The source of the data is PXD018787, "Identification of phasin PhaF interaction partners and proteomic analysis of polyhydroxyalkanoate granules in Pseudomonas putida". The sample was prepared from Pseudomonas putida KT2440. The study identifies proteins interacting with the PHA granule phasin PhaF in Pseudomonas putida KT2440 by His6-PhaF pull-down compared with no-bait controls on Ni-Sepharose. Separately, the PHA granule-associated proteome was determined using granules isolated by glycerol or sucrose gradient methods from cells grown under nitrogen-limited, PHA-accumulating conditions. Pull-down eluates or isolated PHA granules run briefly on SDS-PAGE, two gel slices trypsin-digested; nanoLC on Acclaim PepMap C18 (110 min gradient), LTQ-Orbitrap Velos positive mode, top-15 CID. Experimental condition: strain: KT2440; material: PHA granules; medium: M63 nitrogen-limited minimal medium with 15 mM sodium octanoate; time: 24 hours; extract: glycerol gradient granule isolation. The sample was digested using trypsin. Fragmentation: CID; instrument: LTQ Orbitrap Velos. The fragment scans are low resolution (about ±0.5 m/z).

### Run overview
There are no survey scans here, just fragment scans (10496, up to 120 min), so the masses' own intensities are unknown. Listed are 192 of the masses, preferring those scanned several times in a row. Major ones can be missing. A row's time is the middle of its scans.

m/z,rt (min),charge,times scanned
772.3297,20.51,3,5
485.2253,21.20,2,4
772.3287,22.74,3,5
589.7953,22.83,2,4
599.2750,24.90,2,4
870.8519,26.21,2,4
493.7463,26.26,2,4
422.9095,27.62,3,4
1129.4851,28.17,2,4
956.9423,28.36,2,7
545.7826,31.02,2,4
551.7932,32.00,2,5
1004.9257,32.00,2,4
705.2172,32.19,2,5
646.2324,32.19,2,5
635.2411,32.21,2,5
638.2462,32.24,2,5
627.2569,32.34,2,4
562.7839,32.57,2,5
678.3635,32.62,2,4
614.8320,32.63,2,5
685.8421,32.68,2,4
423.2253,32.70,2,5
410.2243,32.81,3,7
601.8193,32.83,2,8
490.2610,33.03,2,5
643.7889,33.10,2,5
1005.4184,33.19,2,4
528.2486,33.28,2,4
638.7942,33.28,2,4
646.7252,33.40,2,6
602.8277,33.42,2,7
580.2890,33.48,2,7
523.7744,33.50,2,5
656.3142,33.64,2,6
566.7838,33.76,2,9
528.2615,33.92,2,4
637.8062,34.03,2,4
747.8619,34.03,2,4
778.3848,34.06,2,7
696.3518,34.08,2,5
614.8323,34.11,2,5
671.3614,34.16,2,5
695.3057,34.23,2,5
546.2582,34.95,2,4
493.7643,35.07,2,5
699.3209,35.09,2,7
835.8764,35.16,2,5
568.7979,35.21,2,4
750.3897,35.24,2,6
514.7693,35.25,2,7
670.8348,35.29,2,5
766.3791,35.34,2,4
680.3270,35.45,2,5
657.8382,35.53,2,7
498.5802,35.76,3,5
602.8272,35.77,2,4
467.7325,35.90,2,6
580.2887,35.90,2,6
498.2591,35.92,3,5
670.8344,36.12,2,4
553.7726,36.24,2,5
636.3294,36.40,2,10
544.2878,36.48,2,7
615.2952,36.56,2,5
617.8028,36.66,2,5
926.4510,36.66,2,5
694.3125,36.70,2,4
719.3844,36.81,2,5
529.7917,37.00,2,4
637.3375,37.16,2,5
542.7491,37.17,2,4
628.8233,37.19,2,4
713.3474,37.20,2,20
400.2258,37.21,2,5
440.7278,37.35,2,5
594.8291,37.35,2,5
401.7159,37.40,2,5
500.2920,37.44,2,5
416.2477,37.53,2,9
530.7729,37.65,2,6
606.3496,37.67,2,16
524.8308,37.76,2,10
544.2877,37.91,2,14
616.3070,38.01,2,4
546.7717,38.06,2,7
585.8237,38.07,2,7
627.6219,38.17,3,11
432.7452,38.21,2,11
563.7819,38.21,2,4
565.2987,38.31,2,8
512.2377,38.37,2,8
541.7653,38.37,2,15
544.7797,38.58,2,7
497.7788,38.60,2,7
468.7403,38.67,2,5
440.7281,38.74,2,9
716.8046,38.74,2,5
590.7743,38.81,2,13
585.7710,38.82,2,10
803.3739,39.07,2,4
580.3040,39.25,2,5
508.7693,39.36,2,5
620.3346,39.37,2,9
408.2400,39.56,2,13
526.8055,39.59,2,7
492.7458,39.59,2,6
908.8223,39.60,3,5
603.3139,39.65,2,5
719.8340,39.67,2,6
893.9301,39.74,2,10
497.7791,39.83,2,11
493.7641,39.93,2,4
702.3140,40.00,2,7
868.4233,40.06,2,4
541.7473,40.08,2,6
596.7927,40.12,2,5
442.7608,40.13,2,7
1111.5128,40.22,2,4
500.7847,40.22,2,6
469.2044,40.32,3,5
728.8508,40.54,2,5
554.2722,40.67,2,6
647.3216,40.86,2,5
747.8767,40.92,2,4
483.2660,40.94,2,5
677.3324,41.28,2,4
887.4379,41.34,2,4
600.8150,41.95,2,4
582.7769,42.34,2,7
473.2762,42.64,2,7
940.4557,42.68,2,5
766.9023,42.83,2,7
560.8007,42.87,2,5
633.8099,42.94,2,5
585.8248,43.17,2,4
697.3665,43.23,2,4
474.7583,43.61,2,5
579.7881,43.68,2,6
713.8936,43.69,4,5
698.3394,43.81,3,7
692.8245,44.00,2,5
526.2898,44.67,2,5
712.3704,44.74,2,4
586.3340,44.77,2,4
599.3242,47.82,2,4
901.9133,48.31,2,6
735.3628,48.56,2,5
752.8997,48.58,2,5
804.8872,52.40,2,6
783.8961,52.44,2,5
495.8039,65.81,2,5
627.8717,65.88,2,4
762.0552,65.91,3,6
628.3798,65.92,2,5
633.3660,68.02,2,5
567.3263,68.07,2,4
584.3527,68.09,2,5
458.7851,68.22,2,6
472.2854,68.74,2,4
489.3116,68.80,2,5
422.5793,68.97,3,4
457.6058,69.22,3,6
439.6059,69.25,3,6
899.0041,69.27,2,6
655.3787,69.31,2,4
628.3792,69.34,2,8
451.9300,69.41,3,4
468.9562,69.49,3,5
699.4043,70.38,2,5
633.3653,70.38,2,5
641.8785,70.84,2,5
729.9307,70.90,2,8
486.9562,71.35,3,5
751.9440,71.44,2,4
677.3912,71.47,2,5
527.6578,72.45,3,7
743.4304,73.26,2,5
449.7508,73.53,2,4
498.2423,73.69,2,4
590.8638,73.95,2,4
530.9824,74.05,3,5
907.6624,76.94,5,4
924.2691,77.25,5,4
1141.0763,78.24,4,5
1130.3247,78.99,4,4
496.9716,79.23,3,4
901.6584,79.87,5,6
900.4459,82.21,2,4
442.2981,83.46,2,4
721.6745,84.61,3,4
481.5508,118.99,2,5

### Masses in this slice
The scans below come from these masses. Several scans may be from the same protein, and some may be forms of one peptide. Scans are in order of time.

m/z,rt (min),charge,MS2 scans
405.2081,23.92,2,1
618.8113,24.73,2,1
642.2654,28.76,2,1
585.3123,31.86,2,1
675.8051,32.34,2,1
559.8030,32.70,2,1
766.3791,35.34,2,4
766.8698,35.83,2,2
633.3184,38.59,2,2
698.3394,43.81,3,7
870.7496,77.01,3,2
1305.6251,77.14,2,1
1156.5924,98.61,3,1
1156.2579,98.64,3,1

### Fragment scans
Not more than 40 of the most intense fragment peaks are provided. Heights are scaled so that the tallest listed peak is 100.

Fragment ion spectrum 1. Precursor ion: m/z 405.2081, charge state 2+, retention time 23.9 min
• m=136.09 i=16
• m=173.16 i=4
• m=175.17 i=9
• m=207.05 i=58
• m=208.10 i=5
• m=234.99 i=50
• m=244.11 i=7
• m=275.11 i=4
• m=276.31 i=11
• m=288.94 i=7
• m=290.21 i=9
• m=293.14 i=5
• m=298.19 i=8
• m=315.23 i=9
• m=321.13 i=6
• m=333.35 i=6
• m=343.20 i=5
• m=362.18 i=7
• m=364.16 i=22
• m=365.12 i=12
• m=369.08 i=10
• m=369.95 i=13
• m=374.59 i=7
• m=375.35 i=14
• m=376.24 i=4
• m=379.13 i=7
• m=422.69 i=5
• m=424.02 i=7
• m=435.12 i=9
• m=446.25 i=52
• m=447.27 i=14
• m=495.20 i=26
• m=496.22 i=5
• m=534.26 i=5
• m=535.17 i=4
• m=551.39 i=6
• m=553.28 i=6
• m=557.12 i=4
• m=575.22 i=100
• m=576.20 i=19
Top hit: AYEAVTR, almost certain, 99%
Annotation:
• m=136.09 i=16 immonium Y
• m=173.16 i=4 ?
• m=175.17 i=9 y1
• m=207.05 i=58 a2
• m=208.10 i=5 ?
• m=234.99 i=50 b2
• m=244.11 i=7 ?
• m=275.11 i=4 ?
• m=276.31 i=11 y2
• m=288.94 i=7 ?
• m=290.21 i=9 ?
• m=293.14 i=5 ?
• m=298.19 i=8 ?
• m=315.23 i=9 ?
• m=321.13 i=6 ?
• m=333.35 i=6 ?
• m=343.20 i=5 ?
• m=362.18 i=7 ?
• m=364.16 i=22 b3
• m=365.12 i=12 ?
• m=369.08 i=10 ?
• m=369.95 i=13 y6^2+
• m=374.59 i=7 ?
• m=375.35 i=14 y3
• m=376.24 i=4 y3 13C
• m=379.13 i=7 ?
• m=422.69 i=5 ?
• m=424.02 i=7 ?
• m=435.12 i=9 b4
• m=446.25 i=52 y4
• m=447.27 i=14 y4 13C
• m=495.20 i=26 ?
• m=496.22 i=5 ?
• m=534.26 i=5 b5
• m=535.17 i=4 ?
• m=551.39 i=6 ?
• m=553.28 i=6 ?
• m=557.12 i=4 ?
• m=575.22 i=100 y5
• m=576.20 i=19 y5 13C

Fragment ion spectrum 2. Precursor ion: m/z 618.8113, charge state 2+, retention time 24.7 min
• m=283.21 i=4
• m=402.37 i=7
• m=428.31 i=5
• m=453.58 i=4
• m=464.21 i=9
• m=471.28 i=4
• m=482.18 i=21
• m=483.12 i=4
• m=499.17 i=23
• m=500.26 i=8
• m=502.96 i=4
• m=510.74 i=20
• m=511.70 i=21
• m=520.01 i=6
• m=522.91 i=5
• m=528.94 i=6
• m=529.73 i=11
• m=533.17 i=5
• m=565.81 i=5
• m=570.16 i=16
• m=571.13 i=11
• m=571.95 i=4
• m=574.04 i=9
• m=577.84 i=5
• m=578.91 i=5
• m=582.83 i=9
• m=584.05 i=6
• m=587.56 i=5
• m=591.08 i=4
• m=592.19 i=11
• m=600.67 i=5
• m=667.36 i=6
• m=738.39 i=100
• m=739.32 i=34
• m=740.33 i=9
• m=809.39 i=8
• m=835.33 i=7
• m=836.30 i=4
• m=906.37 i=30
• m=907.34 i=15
Top hit: TDNPAPAPAPSAK, almost certain, 99%
Annotation:
• m=283.21 i=4 ?
• m=402.37 i=7 y4
• m=428.31 i=5 b4
• m=453.58 i=4 ?
• m=464.21 i=9 ?
• m=471.28 i=4 a5
• m=482.18 i=21 b5-NH3
• m=483.12 i=4 b5-NH3 13C
• m=499.17 i=23 b5
• m=500.26 i=8 b5 13C
• m=502.96 i=4 ?
• m=510.74 i=20 y11^2+
• m=511.70 i=21 ?
• m=520.01 i=6 ?
• m=522.91 i=5 ?
• m=528.94 i=6 ?
• m=529.73 i=11 ?
• m=533.17 i=5 ?
• m=565.81 i=5 ?
• m=570.16 i=16 y6
• m=571.13 i=11 ?
• m=571.95 i=4 ?
• m=574.04 i=9 ?
• m=577.84 i=5 ?
• m=578.91 i=5 ?
• m=582.83 i=9 ?
• m=584.05 i=6 ?
• m=587.56 i=5 ?
• m=591.08 i=4 ?
• m=592.19 i=11 ?
• m=600.67 i=5 ?
• m=667.36 i=6 b7
• m=738.39 i=100 y8
• m=739.32 i=34 y8 13C
• m=740.33 i=9 ?
• m=809.39 i=8 y9
• m=835.33 i=7 b9
• m=836.30 i=4 b9 13C
• m=906.37 i=30 y10
• m=907.34 i=15 y10 13C

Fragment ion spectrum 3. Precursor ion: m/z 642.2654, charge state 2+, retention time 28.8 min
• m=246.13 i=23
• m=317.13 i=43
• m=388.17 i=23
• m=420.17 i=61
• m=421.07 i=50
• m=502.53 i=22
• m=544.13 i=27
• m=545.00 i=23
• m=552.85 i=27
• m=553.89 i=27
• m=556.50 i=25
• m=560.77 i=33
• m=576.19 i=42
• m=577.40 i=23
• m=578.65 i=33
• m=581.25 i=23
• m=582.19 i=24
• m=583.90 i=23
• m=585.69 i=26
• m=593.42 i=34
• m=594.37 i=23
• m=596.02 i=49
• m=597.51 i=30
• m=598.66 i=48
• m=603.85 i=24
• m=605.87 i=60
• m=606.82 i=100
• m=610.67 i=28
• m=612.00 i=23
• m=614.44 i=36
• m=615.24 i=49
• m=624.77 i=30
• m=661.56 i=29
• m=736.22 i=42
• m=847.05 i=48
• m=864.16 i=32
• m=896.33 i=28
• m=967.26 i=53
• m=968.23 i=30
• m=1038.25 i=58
Top hit: NMAAC(+57.02)C(+57.02)GVSTGR, almost certain, 99%
Annotation:
• m=246.13 i=23 b2
• m=317.13 i=43 b3
• m=388.17 i=23 b4
• m=420.17 i=61 y4
• m=421.07 i=50 ?
• m=502.53 i=22 ?
• m=544.13 i=27 ?
• m=545.00 i=23 ?
• m=552.85 i=27 ?
• m=553.89 i=27 ?
• m=556.50 i=25 ?
• m=560.77 i=33 ?
• m=576.19 i=42 y6
• m=577.40 i=23 ?
• m=578.65 i=33 ?
• m=581.25 i=23 ?
• m=582.19 i=24 ?
• m=583.90 i=23 ?
• m=585.69 i=26 y11^2+
• m=593.42 i=34 ?
• m=594.37 i=23 ?
• m=596.02 i=49 ?
• m=597.51 i=30 ?
• m=598.66 i=48 ?
• m=603.85 i=24 ?
• m=605.87 i=60 ?
• m=606.82 i=100 ?
• m=610.67 i=28 ?
• m=612.00 i=23 ?
• m=614.44 i=36 ?
• m=615.24 i=49 ?
• m=624.77 i=30 ?
• m=661.56 i=29 ?
• m=736.22 i=42 y7
• m=847.05 i=48 ?
• m=864.16 i=32 b8
• m=896.33 i=28 y8
• m=967.26 i=53 y9
• m=968.23 i=30 y9 13C
• m=1038.25 i=58 y10

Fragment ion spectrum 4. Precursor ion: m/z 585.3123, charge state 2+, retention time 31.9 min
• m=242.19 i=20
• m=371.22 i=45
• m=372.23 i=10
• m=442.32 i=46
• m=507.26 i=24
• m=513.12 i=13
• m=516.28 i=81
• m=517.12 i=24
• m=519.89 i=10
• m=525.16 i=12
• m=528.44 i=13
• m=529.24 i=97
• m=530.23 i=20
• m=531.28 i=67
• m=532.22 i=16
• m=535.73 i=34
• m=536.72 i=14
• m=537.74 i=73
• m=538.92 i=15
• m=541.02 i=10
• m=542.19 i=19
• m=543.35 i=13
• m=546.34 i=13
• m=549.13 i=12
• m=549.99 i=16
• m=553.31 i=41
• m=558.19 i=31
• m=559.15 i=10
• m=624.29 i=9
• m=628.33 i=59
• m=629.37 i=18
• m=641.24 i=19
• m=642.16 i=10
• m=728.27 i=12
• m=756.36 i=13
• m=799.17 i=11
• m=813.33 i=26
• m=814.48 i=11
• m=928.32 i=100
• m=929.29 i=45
Top hit: LQDGQVSAPVR, almost certain, 99%
Annotation:
• m=242.19 i=20 b2
• m=371.22 i=45 y3
• m=372.23 i=10 y3 13C
• m=442.32 i=46 y4
• m=507.26 i=24 ?
• m=513.12 i=13 ?
• m=516.28 i=81 ?
• m=517.12 i=24 ?
• m=519.89 i=10 ?
• m=525.16 i=12 b5-NH3
• m=528.44 i=13 ?
• m=529.24 i=97 y5
• m=530.23 i=20 y5 13C
• m=531.28 i=67 ?
• m=532.22 i=16 ?
• m=535.73 i=34 ?
• m=536.72 i=14 ?
• m=537.74 i=73 ?
• m=538.92 i=15 ?
• m=541.02 i=10 ?
• m=542.19 i=19 b5
• m=543.35 i=13 ?
• m=546.34 i=13 ?
• m=549.13 i=12 ?
• m=549.99 i=16 ?
• m=553.31 i=41 ?
• m=558.19 i=31 ?
• m=559.15 i=10 ?
• m=624.29 i=9 b6-NH3
• m=628.33 i=59 y6
• m=629.37 i=18 y6 13C
• m=641.24 i=19 b6
• m=642.16 i=10 b6 13C
• m=728.27 i=12 b7
• m=756.36 i=13 y7
• m=799.17 i=11 ?
• m=813.33 i=26 y8
• m=814.48 i=11 y8 13C
• m=928.32 i=100 y9
• m=929.29 i=45 y9 13C

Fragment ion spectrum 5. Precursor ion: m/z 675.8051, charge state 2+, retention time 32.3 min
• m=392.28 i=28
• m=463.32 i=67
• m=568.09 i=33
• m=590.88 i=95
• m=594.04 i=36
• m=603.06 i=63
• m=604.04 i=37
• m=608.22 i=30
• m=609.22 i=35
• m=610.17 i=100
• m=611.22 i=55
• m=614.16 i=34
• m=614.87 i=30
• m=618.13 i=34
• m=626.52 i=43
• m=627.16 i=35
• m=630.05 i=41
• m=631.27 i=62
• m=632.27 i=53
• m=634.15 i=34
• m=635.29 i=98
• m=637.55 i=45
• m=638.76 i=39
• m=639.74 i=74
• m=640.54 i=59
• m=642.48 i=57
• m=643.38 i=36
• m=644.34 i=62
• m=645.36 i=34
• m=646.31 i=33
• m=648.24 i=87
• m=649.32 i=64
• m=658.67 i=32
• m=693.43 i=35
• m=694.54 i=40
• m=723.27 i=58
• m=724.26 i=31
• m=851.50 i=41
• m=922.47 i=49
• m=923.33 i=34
Top hit: AVEEAQLM(+15.99)AGC(+57.02)R, almost certain, 99%
Annotation:
• m=392.28 i=28 y3
• m=463.32 i=67 y4
• m=568.09 i=33 ?
• m=590.88 i=95 y10^2+
• m=594.04 i=36 ?
• m=603.06 i=63 ?
• m=604.04 i=37 ?
• m=608.22 i=30 ?
• m=609.22 i=35 ?
• m=610.17 i=100 y5
• m=611.22 i=55 ?
• m=614.16 i=34 ?
• m=614.87 i=30 ?
• m=618.13 i=34 ?
• m=626.52 i=43 ?
• m=627.16 i=35 ?
• m=630.05 i=41 ?
• m=631.27 i=62 ?
• m=632.27 i=53 ?
• m=634.15 i=34 ?
• m=635.29 i=98 ?
• m=637.55 i=45 ?
• m=638.76 i=39 ?
• m=639.74 i=74 ?
• m=640.54 i=59 ?
• m=642.48 i=57 ?
• m=643.38 i=36 ?
• m=644.34 i=62 ?
• m=645.36 i=34 ?
• m=646.31 i=33 ?
• m=648.24 i=87 ?
• m=649.32 i=64 ?
• m=658.67 i=32 ?
• m=693.43 i=35 ?
• m=694.54 i=40 ?
• m=723.27 i=58 y6
• m=724.26 i=31 y6 13C
• m=851.50 i=41 y7
• m=922.47 i=49 y8
• m=923.33 i=34 y8 13C

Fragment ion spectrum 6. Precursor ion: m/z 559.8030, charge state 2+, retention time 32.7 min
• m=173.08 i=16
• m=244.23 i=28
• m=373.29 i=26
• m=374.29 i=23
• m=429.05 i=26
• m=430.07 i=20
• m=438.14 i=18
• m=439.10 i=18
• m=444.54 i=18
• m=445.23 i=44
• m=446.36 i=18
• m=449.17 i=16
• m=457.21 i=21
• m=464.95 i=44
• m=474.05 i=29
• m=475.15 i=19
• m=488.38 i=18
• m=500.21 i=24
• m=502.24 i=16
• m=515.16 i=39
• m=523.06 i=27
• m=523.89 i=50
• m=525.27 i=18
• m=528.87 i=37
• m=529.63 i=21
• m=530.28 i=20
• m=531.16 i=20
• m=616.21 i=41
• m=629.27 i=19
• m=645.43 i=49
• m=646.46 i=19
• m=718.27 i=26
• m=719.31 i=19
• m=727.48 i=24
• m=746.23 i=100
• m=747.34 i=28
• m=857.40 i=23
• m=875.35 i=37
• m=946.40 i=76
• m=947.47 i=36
Top hit: TAAETSLAQVK, almost certain, 99%
Annotation:
• m=173.08 i=16 b2
• m=244.23 i=28 b3
• m=373.29 i=26 b4
• m=374.29 i=23 ?
• m=429.05 i=26 ?
• m=430.07 i=20 ?
• m=438.14 i=18 y8^2+
• m=439.10 i=18 ?
• m=444.54 i=18 ?
• m=445.23 i=44 y4
• m=446.36 i=18 y4 13C
• m=449.17 i=16 ?
• m=457.21 i=21 ?
• m=464.95 i=44 ?
• m=474.05 i=29 b5 or y9^2+
• m=475.15 i=19 ?
• m=488.38 i=18 ?
• m=500.21 i=24 ?
• m=502.24 i=16 ?
• m=515.16 i=39 ?
• m=523.06 i=27 ?
• m=523.89 i=50 ?
• m=525.27 i=18 ?
• m=528.87 i=37 ?
• m=529.63 i=21 ?
• m=530.28 i=20 ?
• m=531.16 i=20 ?
• m=616.21 i=41 ?
• m=629.27 i=19 ?
• m=645.43 i=49 y6
• m=646.46 i=19 y6 13C
• m=718.27 i=26 ?
• m=719.31 i=19 ?
• m=727.48 i=24 ?
• m=746.23 i=100 y7
• m=747.34 i=28 y7 13C
• m=857.40 i=23 y8-H2O
• m=875.35 i=37 y8
• m=946.40 i=76 y9
• m=947.47 i=36 y9 13C

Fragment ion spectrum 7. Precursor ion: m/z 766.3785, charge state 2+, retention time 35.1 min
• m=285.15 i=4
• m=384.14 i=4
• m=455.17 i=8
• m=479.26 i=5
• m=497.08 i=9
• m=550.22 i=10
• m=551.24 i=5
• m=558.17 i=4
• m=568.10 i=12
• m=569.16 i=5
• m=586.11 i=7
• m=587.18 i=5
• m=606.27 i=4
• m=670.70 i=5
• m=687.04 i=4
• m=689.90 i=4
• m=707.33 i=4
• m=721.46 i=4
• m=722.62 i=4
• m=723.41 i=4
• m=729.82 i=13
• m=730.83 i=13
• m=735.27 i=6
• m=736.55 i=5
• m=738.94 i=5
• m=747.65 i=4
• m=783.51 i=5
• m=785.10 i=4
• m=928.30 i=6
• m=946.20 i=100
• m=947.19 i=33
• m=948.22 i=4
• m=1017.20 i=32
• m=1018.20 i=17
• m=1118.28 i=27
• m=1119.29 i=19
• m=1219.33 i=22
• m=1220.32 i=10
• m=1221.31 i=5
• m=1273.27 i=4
Top hit: AGAITTAPNESSGDLK, highly likely, 90%
Annotation:
• m=285.15 i=4 ?
• m=384.14 i=4 ?
• m=455.17 i=8 ?
• m=479.26 i=5 ?
• m=497.08 i=9 b6-H2O
• m=550.22 i=10 ?
• m=551.24 i=5 ?
• m=558.17 i=4 a7
• m=568.10 i=12 b7-H2O
• m=569.16 i=5 b7-H2O 13C
• m=586.11 i=7 b7
• m=587.18 i=5 ?
• m=606.27 i=4 y6
• m=670.70 i=5 ?
• m=687.04 i=4 ?
• m=689.90 i=4 ?
• m=707.33 i=4 ?
• m=721.46 i=4 ?
• m=722.62 i=4 ?
• m=723.41 i=4 ?
• m=729.82 i=13 ?
• m=730.83 i=13 y15^2+
• m=735.27 i=6 y7
• m=736.55 i=5 ?
• m=738.94 i=5 ?
• m=747.65 i=4 ?
• m=783.51 i=5 ?
• m=785.10 i=4 ?
• m=928.30 i=6 y9-H2O
• m=946.20 i=100 y9
• m=947.19 i=33 y9 13C
• m=948.22 i=4 ?
• m=1017.20 i=32 y10
• m=1018.20 i=17 y10 13C
• m=1118.28 i=27 y11
• m=1119.29 i=19 y11 13C
• m=1219.33 i=22 y12
• m=1220.32 i=10 y12 13C
• m=1221.31 i=5 ?
• m=1273.27 i=4 ?

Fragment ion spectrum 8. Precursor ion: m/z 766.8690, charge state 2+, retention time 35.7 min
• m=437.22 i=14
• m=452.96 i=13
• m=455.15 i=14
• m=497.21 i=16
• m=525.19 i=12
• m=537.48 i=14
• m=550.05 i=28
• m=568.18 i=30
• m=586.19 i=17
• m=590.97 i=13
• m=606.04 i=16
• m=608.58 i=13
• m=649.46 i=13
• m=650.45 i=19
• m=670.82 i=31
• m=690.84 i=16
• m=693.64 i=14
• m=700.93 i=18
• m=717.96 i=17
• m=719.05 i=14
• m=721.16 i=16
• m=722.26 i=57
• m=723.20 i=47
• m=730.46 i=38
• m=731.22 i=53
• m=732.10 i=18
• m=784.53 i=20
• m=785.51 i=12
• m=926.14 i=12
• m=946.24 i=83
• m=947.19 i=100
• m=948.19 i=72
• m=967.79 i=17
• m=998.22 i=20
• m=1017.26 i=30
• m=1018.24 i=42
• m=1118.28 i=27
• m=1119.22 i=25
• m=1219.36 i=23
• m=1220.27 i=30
Compared with scan 7, the neutral mass is about 0.98 Da heavier. The peaks in common include that scan's b7, y6 and y15^2+.
Top hit: AGAITTAPN(+0.98)ESSGDLK, more likely than not, 70%
Annotation:
• m=437.22 i=14 ?
• m=452.96 i=13 ?
• m=455.15 i=14 ?
• m=497.21 i=16 b6-H2O
• m=525.19 i=12 ?
• m=537.48 i=14 ?
• m=550.05 i=28 ?
• m=568.18 i=30 b7-H2O
• m=586.19 i=17 b7
• m=590.97 i=13 ?
• m=606.04 i=16 y6
• m=608.58 i=13 ?
• m=649.46 i=13 ?
• m=650.45 i=19 ?
• m=670.82 i=31 ?
• m=690.84 i=16 ?
• m=693.64 i=14 ?
• m=700.93 i=18 ?
• m=717.96 i=17 ?
• m=719.05 i=14 ?
• m=721.16 i=16 ?
• m=722.26 i=57 ?
• m=723.20 i=47 ?
• m=730.46 i=38 ?
• m=731.22 i=53 y15^2+
• m=732.10 i=18 ?
• m=784.53 i=20 ?
• m=785.51 i=12 ?
• m=926.14 i=12 ?
• m=946.24 i=83 ?
• m=947.19 i=100 y9
• m=948.19 i=72 y9 13C
• m=967.79 i=17 ?
• m=998.22 i=20 ?
• m=1017.26 i=30 ?
• m=1018.24 i=42 y10
• m=1118.28 i=27 ?
• m=1119.22 i=25 ?
• m=1219.36 i=23 ?
• m=1220.27 i=30 y12

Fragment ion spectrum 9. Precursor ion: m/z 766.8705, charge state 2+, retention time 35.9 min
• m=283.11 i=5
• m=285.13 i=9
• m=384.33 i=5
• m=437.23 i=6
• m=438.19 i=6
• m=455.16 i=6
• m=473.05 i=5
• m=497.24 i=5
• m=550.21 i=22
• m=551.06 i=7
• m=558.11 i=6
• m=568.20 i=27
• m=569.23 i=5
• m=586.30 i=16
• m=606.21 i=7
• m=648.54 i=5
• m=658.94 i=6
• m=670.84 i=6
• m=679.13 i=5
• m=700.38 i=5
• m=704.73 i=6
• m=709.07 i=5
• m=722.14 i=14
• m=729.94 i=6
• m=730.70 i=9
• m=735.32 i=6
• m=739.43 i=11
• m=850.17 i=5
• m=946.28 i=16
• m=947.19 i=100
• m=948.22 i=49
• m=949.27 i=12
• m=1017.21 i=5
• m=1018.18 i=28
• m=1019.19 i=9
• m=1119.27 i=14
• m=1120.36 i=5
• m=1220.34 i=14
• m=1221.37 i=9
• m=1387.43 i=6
Compared with scan 7, the neutral mass is about 0.98 Da heavier. Recurring here: that scan's b7, y6 and y7.
Top hit: AGAITTAPN(+0.98)ESSGDLK, highly likely, 90%
Annotation:
• m=283.11 i=5 ?
• m=285.13 i=9 a4
• m=384.33 i=5 ?
• m=437.23 i=6 ?
• m=438.19 i=6 ?
• m=455.16 i=6 ?
• m=473.05 i=5 ?
• m=497.24 i=5 b6-H2O
• m=550.21 i=22 ?
• m=551.06 i=7 ?
• m=558.11 i=6 a7
• m=568.20 i=27 b7-H2O
• m=569.23 i=5 b7-H2O 13C
• m=586.30 i=16 b7
• m=606.21 i=7 y6
• m=648.54 i=5 ?
• m=658.94 i=6 ?
• m=670.84 i=6 ?
• m=679.13 i=5 ?
• m=700.38 i=5 ?
• m=704.73 i=6 ?
• m=709.07 i=5 ?
• m=722.14 i=14 y15-H2O^2+
• m=729.94 i=6 ?
• m=730.70 i=9 ?
• m=735.32 i=6 y7
• m=739.43 i=11 ?
• m=850.17 i=5 y8
• m=946.28 i=16 ?
• m=947.19 i=100 y9
• m=948.22 i=49 y9 13C
• m=949.27 i=12 ?
• m=1017.21 i=5 ?
• m=1018.18 i=28 y10
• m=1019.19 i=9 y10 13C
• m=1119.27 i=14 y11
• m=1120.36 i=5 y11 13C
• m=1220.34 i=14 y12
• m=1221.37 i=9 y12 13C
• m=1387.43 i=6 y14-NH3

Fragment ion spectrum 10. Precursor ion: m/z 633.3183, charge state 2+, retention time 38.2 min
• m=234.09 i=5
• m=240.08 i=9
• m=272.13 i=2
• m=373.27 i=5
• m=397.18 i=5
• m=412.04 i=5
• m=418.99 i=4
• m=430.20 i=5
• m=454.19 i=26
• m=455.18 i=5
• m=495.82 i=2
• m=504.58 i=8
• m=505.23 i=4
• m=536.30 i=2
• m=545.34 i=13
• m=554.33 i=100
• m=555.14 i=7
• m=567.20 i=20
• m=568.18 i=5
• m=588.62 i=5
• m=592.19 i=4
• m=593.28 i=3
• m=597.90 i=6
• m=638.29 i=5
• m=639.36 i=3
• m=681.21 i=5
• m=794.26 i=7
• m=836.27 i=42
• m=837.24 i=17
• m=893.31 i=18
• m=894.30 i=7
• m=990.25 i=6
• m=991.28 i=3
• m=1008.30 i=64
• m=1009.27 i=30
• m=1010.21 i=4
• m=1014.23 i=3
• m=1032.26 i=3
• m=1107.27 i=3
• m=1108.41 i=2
Top hit: ASVN(+0.98)GPTALGYSK, almost certain, 99%
Annotation:
• m=234.09 i=5 y2
• m=240.08 i=9 b3-H2O
• m=272.13 i=2 ?
• m=373.27 i=5 b4
• m=397.18 i=5 y3
• m=412.04 i=5 b5-H2O
• m=418.99 i=4 ?
• m=430.20 i=5 b5
• m=454.19 i=26 y4
• m=455.18 i=5 y4 13C
• m=495.82 i=2 ?
• m=504.58 i=8 y10^2+
• m=505.23 i=4 ?
• m=536.30 i=2 ?
• m=545.34 i=13 y11-H2O^2+
• m=554.33 i=100 y11^2+
• m=555.14 i=7 ?
• m=567.20 i=20 y5
• m=568.18 i=5 y5 13C
• m=588.62 i=5 ?
• m=592.19 i=4 ?
• m=593.28 i=3 ?
• m=597.90 i=6 y12^2+
• m=638.29 i=5 y6
• m=639.36 i=3 y6 13C
• m=681.21 i=5 b8-H2O
• m=794.26 i=7 b9-H2O
• m=836.27 i=42 y8
• m=837.24 i=17 y8 13C
• m=893.31 i=18 y9
• m=894.30 i=7 y9 13C
• m=990.25 i=6 ?
• m=991.28 i=3 ?
• m=1008.30 i=64 y10
• m=1009.27 i=30 y10 13C
• m=1010.21 i=4 ?
• m=1014.23 i=3 ?
• m=1032.26 i=3 b11
• m=1107.27 i=3 ?
• m=1108.41 i=2 ?

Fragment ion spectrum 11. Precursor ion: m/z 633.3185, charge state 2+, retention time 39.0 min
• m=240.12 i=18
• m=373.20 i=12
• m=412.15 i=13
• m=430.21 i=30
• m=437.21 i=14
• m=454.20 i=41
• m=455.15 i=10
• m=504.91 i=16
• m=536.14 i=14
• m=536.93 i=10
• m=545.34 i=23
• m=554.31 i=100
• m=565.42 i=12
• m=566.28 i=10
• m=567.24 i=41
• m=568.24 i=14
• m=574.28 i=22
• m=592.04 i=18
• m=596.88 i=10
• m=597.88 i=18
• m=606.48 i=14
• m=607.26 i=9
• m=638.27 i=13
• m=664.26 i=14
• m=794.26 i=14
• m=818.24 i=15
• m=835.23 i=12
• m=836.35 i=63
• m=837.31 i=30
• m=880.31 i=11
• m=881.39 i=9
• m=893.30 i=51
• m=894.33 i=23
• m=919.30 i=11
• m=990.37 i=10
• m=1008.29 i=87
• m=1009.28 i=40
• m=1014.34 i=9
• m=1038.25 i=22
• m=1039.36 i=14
Same precursor as scan 10. Recurring here: that scan's y5, y6, y8, y9, y10, y10^2+, y11^2+ and y12^2+.
Top hit: ASVN(+0.98)GPTALGYSK, almost certain, 99%
Annotation:
• m=240.12 i=18 b3-H2O
• m=373.20 i=12 b4
• m=412.15 i=13 b5-H2O
• m=430.21 i=30 b5
• m=437.21 i=14 y4-NH3
• m=454.20 i=41 y4
• m=455.15 i=10 y4 13C
• m=504.91 i=16 y10^2+
• m=536.14 i=14 ?
• m=536.93 i=10 ?
• m=545.34 i=23 ?
• m=554.31 i=100 y11^2+
• m=565.42 i=12 ?
• m=566.28 i=10 ?
• m=567.24 i=41 y5
• m=568.24 i=14 y5 13C
• m=574.28 i=22 ?
• m=592.04 i=18 ?
• m=596.88 i=10 ?
• m=597.88 i=18 y12^2+
• m=606.48 i=14 ?
• m=607.26 i=9 ?
• m=638.27 i=13 y6
• m=664.26 i=14 ?
• m=794.26 i=14 b9-H2O
• m=818.24 i=15 ?
• m=835.23 i=12 ?
• m=836.35 i=63 y8
• m=837.31 i=30 y8 13C
• m=880.31 i=11 ?
• m=881.39 i=9 ?
• m=893.30 i=51 y9
• m=894.33 i=23 y9 13C
• m=919.30 i=11 ?
• m=990.37 i=10 y10-H2O
• m=1008.29 i=87 y10
• m=1009.28 i=40 y10 13C
• m=1014.34 i=9 b11-H2O
• m=1038.25 i=22 ?
• m=1039.36 i=14 ?

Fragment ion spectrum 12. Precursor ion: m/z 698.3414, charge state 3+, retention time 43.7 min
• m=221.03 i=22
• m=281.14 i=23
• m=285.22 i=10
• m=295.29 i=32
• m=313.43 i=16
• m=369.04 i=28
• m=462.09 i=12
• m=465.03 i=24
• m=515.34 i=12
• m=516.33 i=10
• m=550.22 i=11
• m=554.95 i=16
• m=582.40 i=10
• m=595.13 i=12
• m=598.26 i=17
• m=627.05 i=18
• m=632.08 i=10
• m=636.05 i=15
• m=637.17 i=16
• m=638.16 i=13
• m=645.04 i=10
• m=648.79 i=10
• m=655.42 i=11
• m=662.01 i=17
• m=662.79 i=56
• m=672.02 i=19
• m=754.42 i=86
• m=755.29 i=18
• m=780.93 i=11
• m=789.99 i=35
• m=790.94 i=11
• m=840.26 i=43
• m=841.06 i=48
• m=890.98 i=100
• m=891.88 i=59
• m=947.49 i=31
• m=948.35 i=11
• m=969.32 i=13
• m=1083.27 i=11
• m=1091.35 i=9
Top hit: AGAITTAPNESSGDLKFDGNK, highly likely, 90%
Annotation:
• m=221.03 i=22 ?
• m=281.14 i=23 ?
• m=285.22 i=10 a4
• m=295.29 i=32 b4-H2O
• m=313.43 i=16 ?
• m=369.04 i=28 ?
• m=462.09 i=12 ?
• m=465.03 i=24 ?
• m=515.34 i=12 b6
• m=516.33 i=10 ?
• m=550.22 i=11 ?
• m=554.95 i=16 ?
• m=582.40 i=10 ?
• m=595.13 i=12 ?
• m=598.26 i=17 ?
• m=627.05 i=18 ?
• m=632.08 i=10 y18^3+
• m=636.05 i=15 ?
• m=637.17 i=16 b14^2+
• m=638.16 i=13 ?
• m=645.04 i=10 ?
• m=648.79 i=10 y12^2+
• m=655.42 i=11 a8
• m=662.01 i=17 ?
• m=662.79 i=56 ?
• m=672.02 i=19 ?
• m=754.42 i=86 y14^2+
• m=755.29 i=18 ?
• m=780.93 i=11 y15-H2O^2+
• m=789.99 i=35 y15^2+
• m=790.94 i=11 ?
• m=840.26 i=43 y16^2+
• m=841.06 i=48 ?
• m=890.98 i=100 y17^2+
• m=891.88 i=59 ?
• m=947.49 i=31 y18^2+
• m=948.35 i=11 ?
• m=969.32 i=13 ?
• m=1083.27 i=11 ?
• m=1091.35 i=9 ?

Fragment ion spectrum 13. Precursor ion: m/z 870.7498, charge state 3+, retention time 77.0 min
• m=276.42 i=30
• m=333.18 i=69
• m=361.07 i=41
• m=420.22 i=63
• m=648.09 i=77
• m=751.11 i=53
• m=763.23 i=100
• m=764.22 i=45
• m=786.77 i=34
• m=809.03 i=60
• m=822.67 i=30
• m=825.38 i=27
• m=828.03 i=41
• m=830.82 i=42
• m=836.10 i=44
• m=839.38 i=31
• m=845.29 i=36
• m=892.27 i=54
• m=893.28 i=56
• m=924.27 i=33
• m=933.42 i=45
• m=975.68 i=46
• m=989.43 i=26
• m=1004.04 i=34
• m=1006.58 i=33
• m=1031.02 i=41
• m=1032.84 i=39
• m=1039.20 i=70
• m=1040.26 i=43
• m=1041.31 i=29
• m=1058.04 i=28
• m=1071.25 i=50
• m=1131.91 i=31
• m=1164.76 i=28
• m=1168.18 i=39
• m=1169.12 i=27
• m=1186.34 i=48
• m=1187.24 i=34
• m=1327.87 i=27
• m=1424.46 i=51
Top hit: FQPYAGVGINYTLFFDEDLSSAR, highly likely, 90%
Annotation:
• m=276.42 i=30 ?
• m=333.18 i=69 y3
• m=361.07 i=41 ?
• m=420.22 i=63 y4
• m=648.09 i=77 y6
• m=751.11 i=53 ?
• m=763.23 i=100 b7
• m=764.22 i=45 b7 13C
• m=786.77 i=34 b14^2+
• m=809.03 i=60 ?
• m=822.67 i=30 ?
• m=825.38 i=27 ?
• m=828.03 i=41 ?
• m=830.82 i=42 ?
• m=836.10 i=44 ?
• m=839.38 i=31 y14^2+
• m=845.29 i=36 ?
• m=892.27 i=54 y8
• m=893.28 i=56 ?
• m=924.27 i=33 y16^2+
• m=933.42 i=45 b9
• m=975.68 i=46 ?
• m=989.43 i=26 ?
• m=1004.04 i=34 ?
• m=1006.58 i=33 ?
• m=1031.02 i=41 ?
• m=1032.84 i=39 ?
• m=1039.20 i=70 y9
• m=1040.26 i=43 y9 13C
• m=1041.31 i=29 ?
• m=1058.04 i=28 ?
• m=1071.25 i=50 ?
• m=1131.91 i=31 ?
• m=1164.76 i=28 ?
• m=1168.18 i=39 y21^2+
• m=1169.12 i=27 ?
• m=1186.34 i=48 y10
• m=1187.24 i=34 y10 13C
• m=1327.87 i=27 ?
• m=1424.46 i=51 b13

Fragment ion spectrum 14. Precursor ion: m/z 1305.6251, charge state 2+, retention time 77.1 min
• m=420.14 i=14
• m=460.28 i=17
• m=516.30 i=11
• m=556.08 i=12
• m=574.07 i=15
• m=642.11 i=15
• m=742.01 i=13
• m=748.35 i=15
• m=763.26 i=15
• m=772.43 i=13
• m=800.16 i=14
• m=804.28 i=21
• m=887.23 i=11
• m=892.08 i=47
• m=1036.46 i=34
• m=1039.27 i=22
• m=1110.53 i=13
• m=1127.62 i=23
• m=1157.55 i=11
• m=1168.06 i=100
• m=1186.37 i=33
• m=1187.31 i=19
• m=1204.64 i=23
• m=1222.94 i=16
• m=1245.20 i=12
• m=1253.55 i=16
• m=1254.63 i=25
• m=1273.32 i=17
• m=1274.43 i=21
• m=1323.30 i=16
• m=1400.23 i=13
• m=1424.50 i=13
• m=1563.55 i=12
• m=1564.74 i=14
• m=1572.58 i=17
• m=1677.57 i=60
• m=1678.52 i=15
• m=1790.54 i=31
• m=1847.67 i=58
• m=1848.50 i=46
The same neutral mass as scan 13, at another charge and at about the same time. The peaks in common include that scan's b7, b13, y4, y8, y9, y10 and y21^2+.
Top hit: FQPYAGVGINYTLFFDEDLSSAR, highly likely, 90%
Annotation:
• m=420.14 i=14 y4
• m=460.28 i=17 ?
• m=516.30 i=11 ?
• m=556.08 i=12 ?
• m=574.07 i=15 ?
• m=642.11 i=15 ?
• m=742.01 i=13 ?
• m=748.35 i=15 ?
• m=763.26 i=15 b7
• m=772.43 i=13 ?
• m=800.16 i=14 ?
• m=804.28 i=21 ?
• m=887.23 i=11 ?
• m=892.08 i=47 y8
• m=1036.46 i=34 ?
• m=1039.27 i=22 y9
• m=1110.53 i=13 y20-H2O^2+
• m=1127.62 i=23 ?
• m=1157.55 i=11 ?
• m=1168.06 i=100 y21^2+
• m=1186.37 i=33 y10
• m=1187.31 i=19 y10 13C
• m=1204.64 i=23 ?
• m=1222.94 i=16 y22-H2O^2+
• m=1245.20 i=12 ?
• m=1253.55 i=16 ?
• m=1254.63 i=25 ?
• m=1273.32 i=17 ?
• m=1274.43 i=21 ?
• m=1323.30 i=16 ?
• m=1400.23 i=13 ?
• m=1424.50 i=13 b13
• m=1563.55 i=12 y13
• m=1564.74 i=14 y13 13C
• m=1572.58 i=17 ?
• m=1677.57 i=60 y14
• m=1678.52 i=15 y14 13C
• m=1790.54 i=31 y15
• m=1847.67 i=58 y16
• m=1848.50 i=46 y16 13C

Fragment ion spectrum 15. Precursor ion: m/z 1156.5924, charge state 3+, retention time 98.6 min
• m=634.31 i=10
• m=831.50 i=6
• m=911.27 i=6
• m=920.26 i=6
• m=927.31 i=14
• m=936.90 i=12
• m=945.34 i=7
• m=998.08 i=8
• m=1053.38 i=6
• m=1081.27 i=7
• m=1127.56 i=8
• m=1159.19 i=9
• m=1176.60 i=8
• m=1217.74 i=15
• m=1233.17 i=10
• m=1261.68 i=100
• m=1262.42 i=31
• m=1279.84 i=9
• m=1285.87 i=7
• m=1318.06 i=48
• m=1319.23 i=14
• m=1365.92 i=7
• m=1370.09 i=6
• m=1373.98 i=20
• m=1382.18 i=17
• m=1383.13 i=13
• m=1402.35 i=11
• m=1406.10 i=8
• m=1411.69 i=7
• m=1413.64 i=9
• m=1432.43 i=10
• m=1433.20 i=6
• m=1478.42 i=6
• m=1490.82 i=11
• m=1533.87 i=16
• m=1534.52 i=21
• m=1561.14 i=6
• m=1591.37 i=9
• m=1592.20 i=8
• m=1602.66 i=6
Top hit: ATLDSDTQLGLTFAYMLTDHIGLELLAATPFK picked at isotope +1, highly likely, 90%
Annotation:
• m=634.31 i=10 y6
• m=831.50 i=6 ?
• m=911.27 i=6 ?
• m=920.26 i=6 ?
• m=927.31 i=14 b9-H2O or y17-NH3^2+
• m=936.90 i=12 ?
• m=945.34 i=7 b9
• m=998.08 i=8 ?
• m=1053.38 i=6 ?
• m=1081.27 i=7 ?
• m=1127.56 i=8 ?
• m=1159.19 i=9 ?
• m=1176.60 i=8 y21^2+
• m=1217.74 i=15 ?
• m=1233.17 i=10 y22^2+
• m=1261.68 i=100 y23^2+
• m=1262.42 i=31 ?
• m=1279.84 i=9 ?
• m=1285.87 i=7 ?
• m=1318.06 i=48 y24^2+
• m=1319.23 i=14 ?
• m=1365.92 i=7 ?
• m=1370.09 i=6 ?
• m=1373.98 i=20 ?
• m=1382.18 i=17 y25^2+
• m=1383.13 i=13 ?
• m=1402.35 i=11 ?
• m=1406.10 i=8 ?
• m=1411.69 i=7 ?
• m=1413.64 i=9 ?
• m=1432.43 i=10 ?
• m=1433.20 i=6 ?
• m=1478.42 i=6 ?
• m=1490.82 i=11 ?
• m=1533.87 i=16 y28^2+
• m=1534.52 i=21 ?
• m=1561.14 i=6 ?
• m=1591.37 i=9 y29^2+
• m=1592.20 i=8 ?
• m=1602.66 i=6 ?

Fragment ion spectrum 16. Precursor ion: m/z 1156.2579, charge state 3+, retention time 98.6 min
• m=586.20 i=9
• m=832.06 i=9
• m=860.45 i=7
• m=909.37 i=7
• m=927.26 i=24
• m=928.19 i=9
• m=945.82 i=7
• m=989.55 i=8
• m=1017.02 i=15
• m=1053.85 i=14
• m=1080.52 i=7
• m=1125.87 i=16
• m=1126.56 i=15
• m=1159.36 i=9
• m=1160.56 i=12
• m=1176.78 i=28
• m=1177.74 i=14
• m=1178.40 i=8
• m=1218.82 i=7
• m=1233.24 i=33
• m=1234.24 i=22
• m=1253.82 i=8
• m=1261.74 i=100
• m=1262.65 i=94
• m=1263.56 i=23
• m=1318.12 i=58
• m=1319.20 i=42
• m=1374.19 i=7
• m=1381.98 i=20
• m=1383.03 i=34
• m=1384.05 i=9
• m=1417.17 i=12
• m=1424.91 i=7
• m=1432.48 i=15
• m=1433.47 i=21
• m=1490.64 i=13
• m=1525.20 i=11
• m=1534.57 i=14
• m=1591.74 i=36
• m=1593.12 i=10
Top hit: ATLDSDTQLGLTFAYMLTDHIGLELLAATPFK, highly likely, 90%
Annotation:
• m=586.20 i=9 ?
• m=832.06 i=9 ?
• m=860.45 i=7 y8
• m=909.37 i=7 ?
• m=927.26 i=24 ?
• m=928.19 i=9 ?
• m=945.82 i=7 ?
• m=989.55 i=8 y9
• m=1017.02 i=15 y18^2+
• m=1053.85 i=14 ?
• m=1080.52 i=7 ?
• m=1125.87 i=16 y20^2+
• m=1126.56 i=15 ?
• m=1159.36 i=9 ?
• m=1160.56 i=12 ?
• m=1176.78 i=28 y21^2+
• m=1177.74 i=14 ?
• m=1178.40 i=8 ?
• m=1218.82 i=7 ?
• m=1233.24 i=33 y22^2+
• m=1234.24 i=22 ?
• m=1253.82 i=8 ?
• m=1261.74 i=100 y23^2+
• m=1262.65 i=94 ?
• m=1263.56 i=23 ?
• m=1318.12 i=58 y24^2+
• m=1319.20 i=42 ?
• m=1374.19 i=7 ?
• m=1381.98 i=20 ?
• m=1383.03 i=34 ?
• m=1384.05 i=9 ?
• m=1417.17 i=12 b26^2+
• m=1424.91 i=7 ?
• m=1432.48 i=15 ?
• m=1433.47 i=21 ?
• m=1490.64 i=13 y27^2+
• m=1525.20 i=11 ?
• m=1534.57 i=14 ?
• m=1591.74 i=36 y29^2+
• m=1593.12 i=10 ?

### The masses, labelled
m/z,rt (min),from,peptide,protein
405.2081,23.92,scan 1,AYEAVTR,Periplasmic chaperone PpiD (Q88KI6)
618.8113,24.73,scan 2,TDNPAPAPAPSAK,Lipoprotein (Q88QI1)
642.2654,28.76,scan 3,NMAAC(+57.02)C(+57.02)GVSTGR,urtB
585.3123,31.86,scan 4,LQDGQVSAPVR,Periplasmic chaperone PpiD (Q88KI6)
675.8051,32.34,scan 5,AVEEAQLM(+15.99)AGC(+57.02)R,ftsA
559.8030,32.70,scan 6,TAAETSLAQVK,urtB
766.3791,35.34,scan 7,AGAITTAPNESSGDLK,oprG
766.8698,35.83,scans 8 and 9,AGAITTAPN(+0.98)ESSGDLK,oprG
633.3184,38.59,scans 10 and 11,ASVN(+0.98)GPTALGYSK,oprG
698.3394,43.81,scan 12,AGAITTAPNESSGDLKFDGNK,oprG
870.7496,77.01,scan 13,FQPYAGVGINYTLFFDEDLSSAR,oprG
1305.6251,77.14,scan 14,FQPYAGVGINYTLFFDEDLSSAR,oprG
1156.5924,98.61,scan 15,ATLDSDTQLGLTFAYMLTDHIGLELLAATPFK picked at isotope +1,oprG
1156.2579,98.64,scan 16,ATLDSDTQLGLTFAYMLTDHIGLELLAATPFK,oprG

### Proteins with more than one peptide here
- Scans 1 and 4: 2 peptides of Periplasmic chaperone PpiD (PP_2304, Q88KI6). These scans cover residues 339-349 and 529-535 of its 623 residues.
- Scans 3 and 6: 2 peptides of Urea ABC transporter (urtB, Q88DI3). These scans cover residues 181-191 and 380-391 of its 495 residues.
- Scans 7, 9, 10, 11, 12, 13, 14, 15 and 16: 5 peptides of Outer membrane protein OprG (oprG, Q88QI8). These scans cover residues 32-52, 58-89, 128-150 and 195-207 of its 227 residues. Scan 8 may belong here too.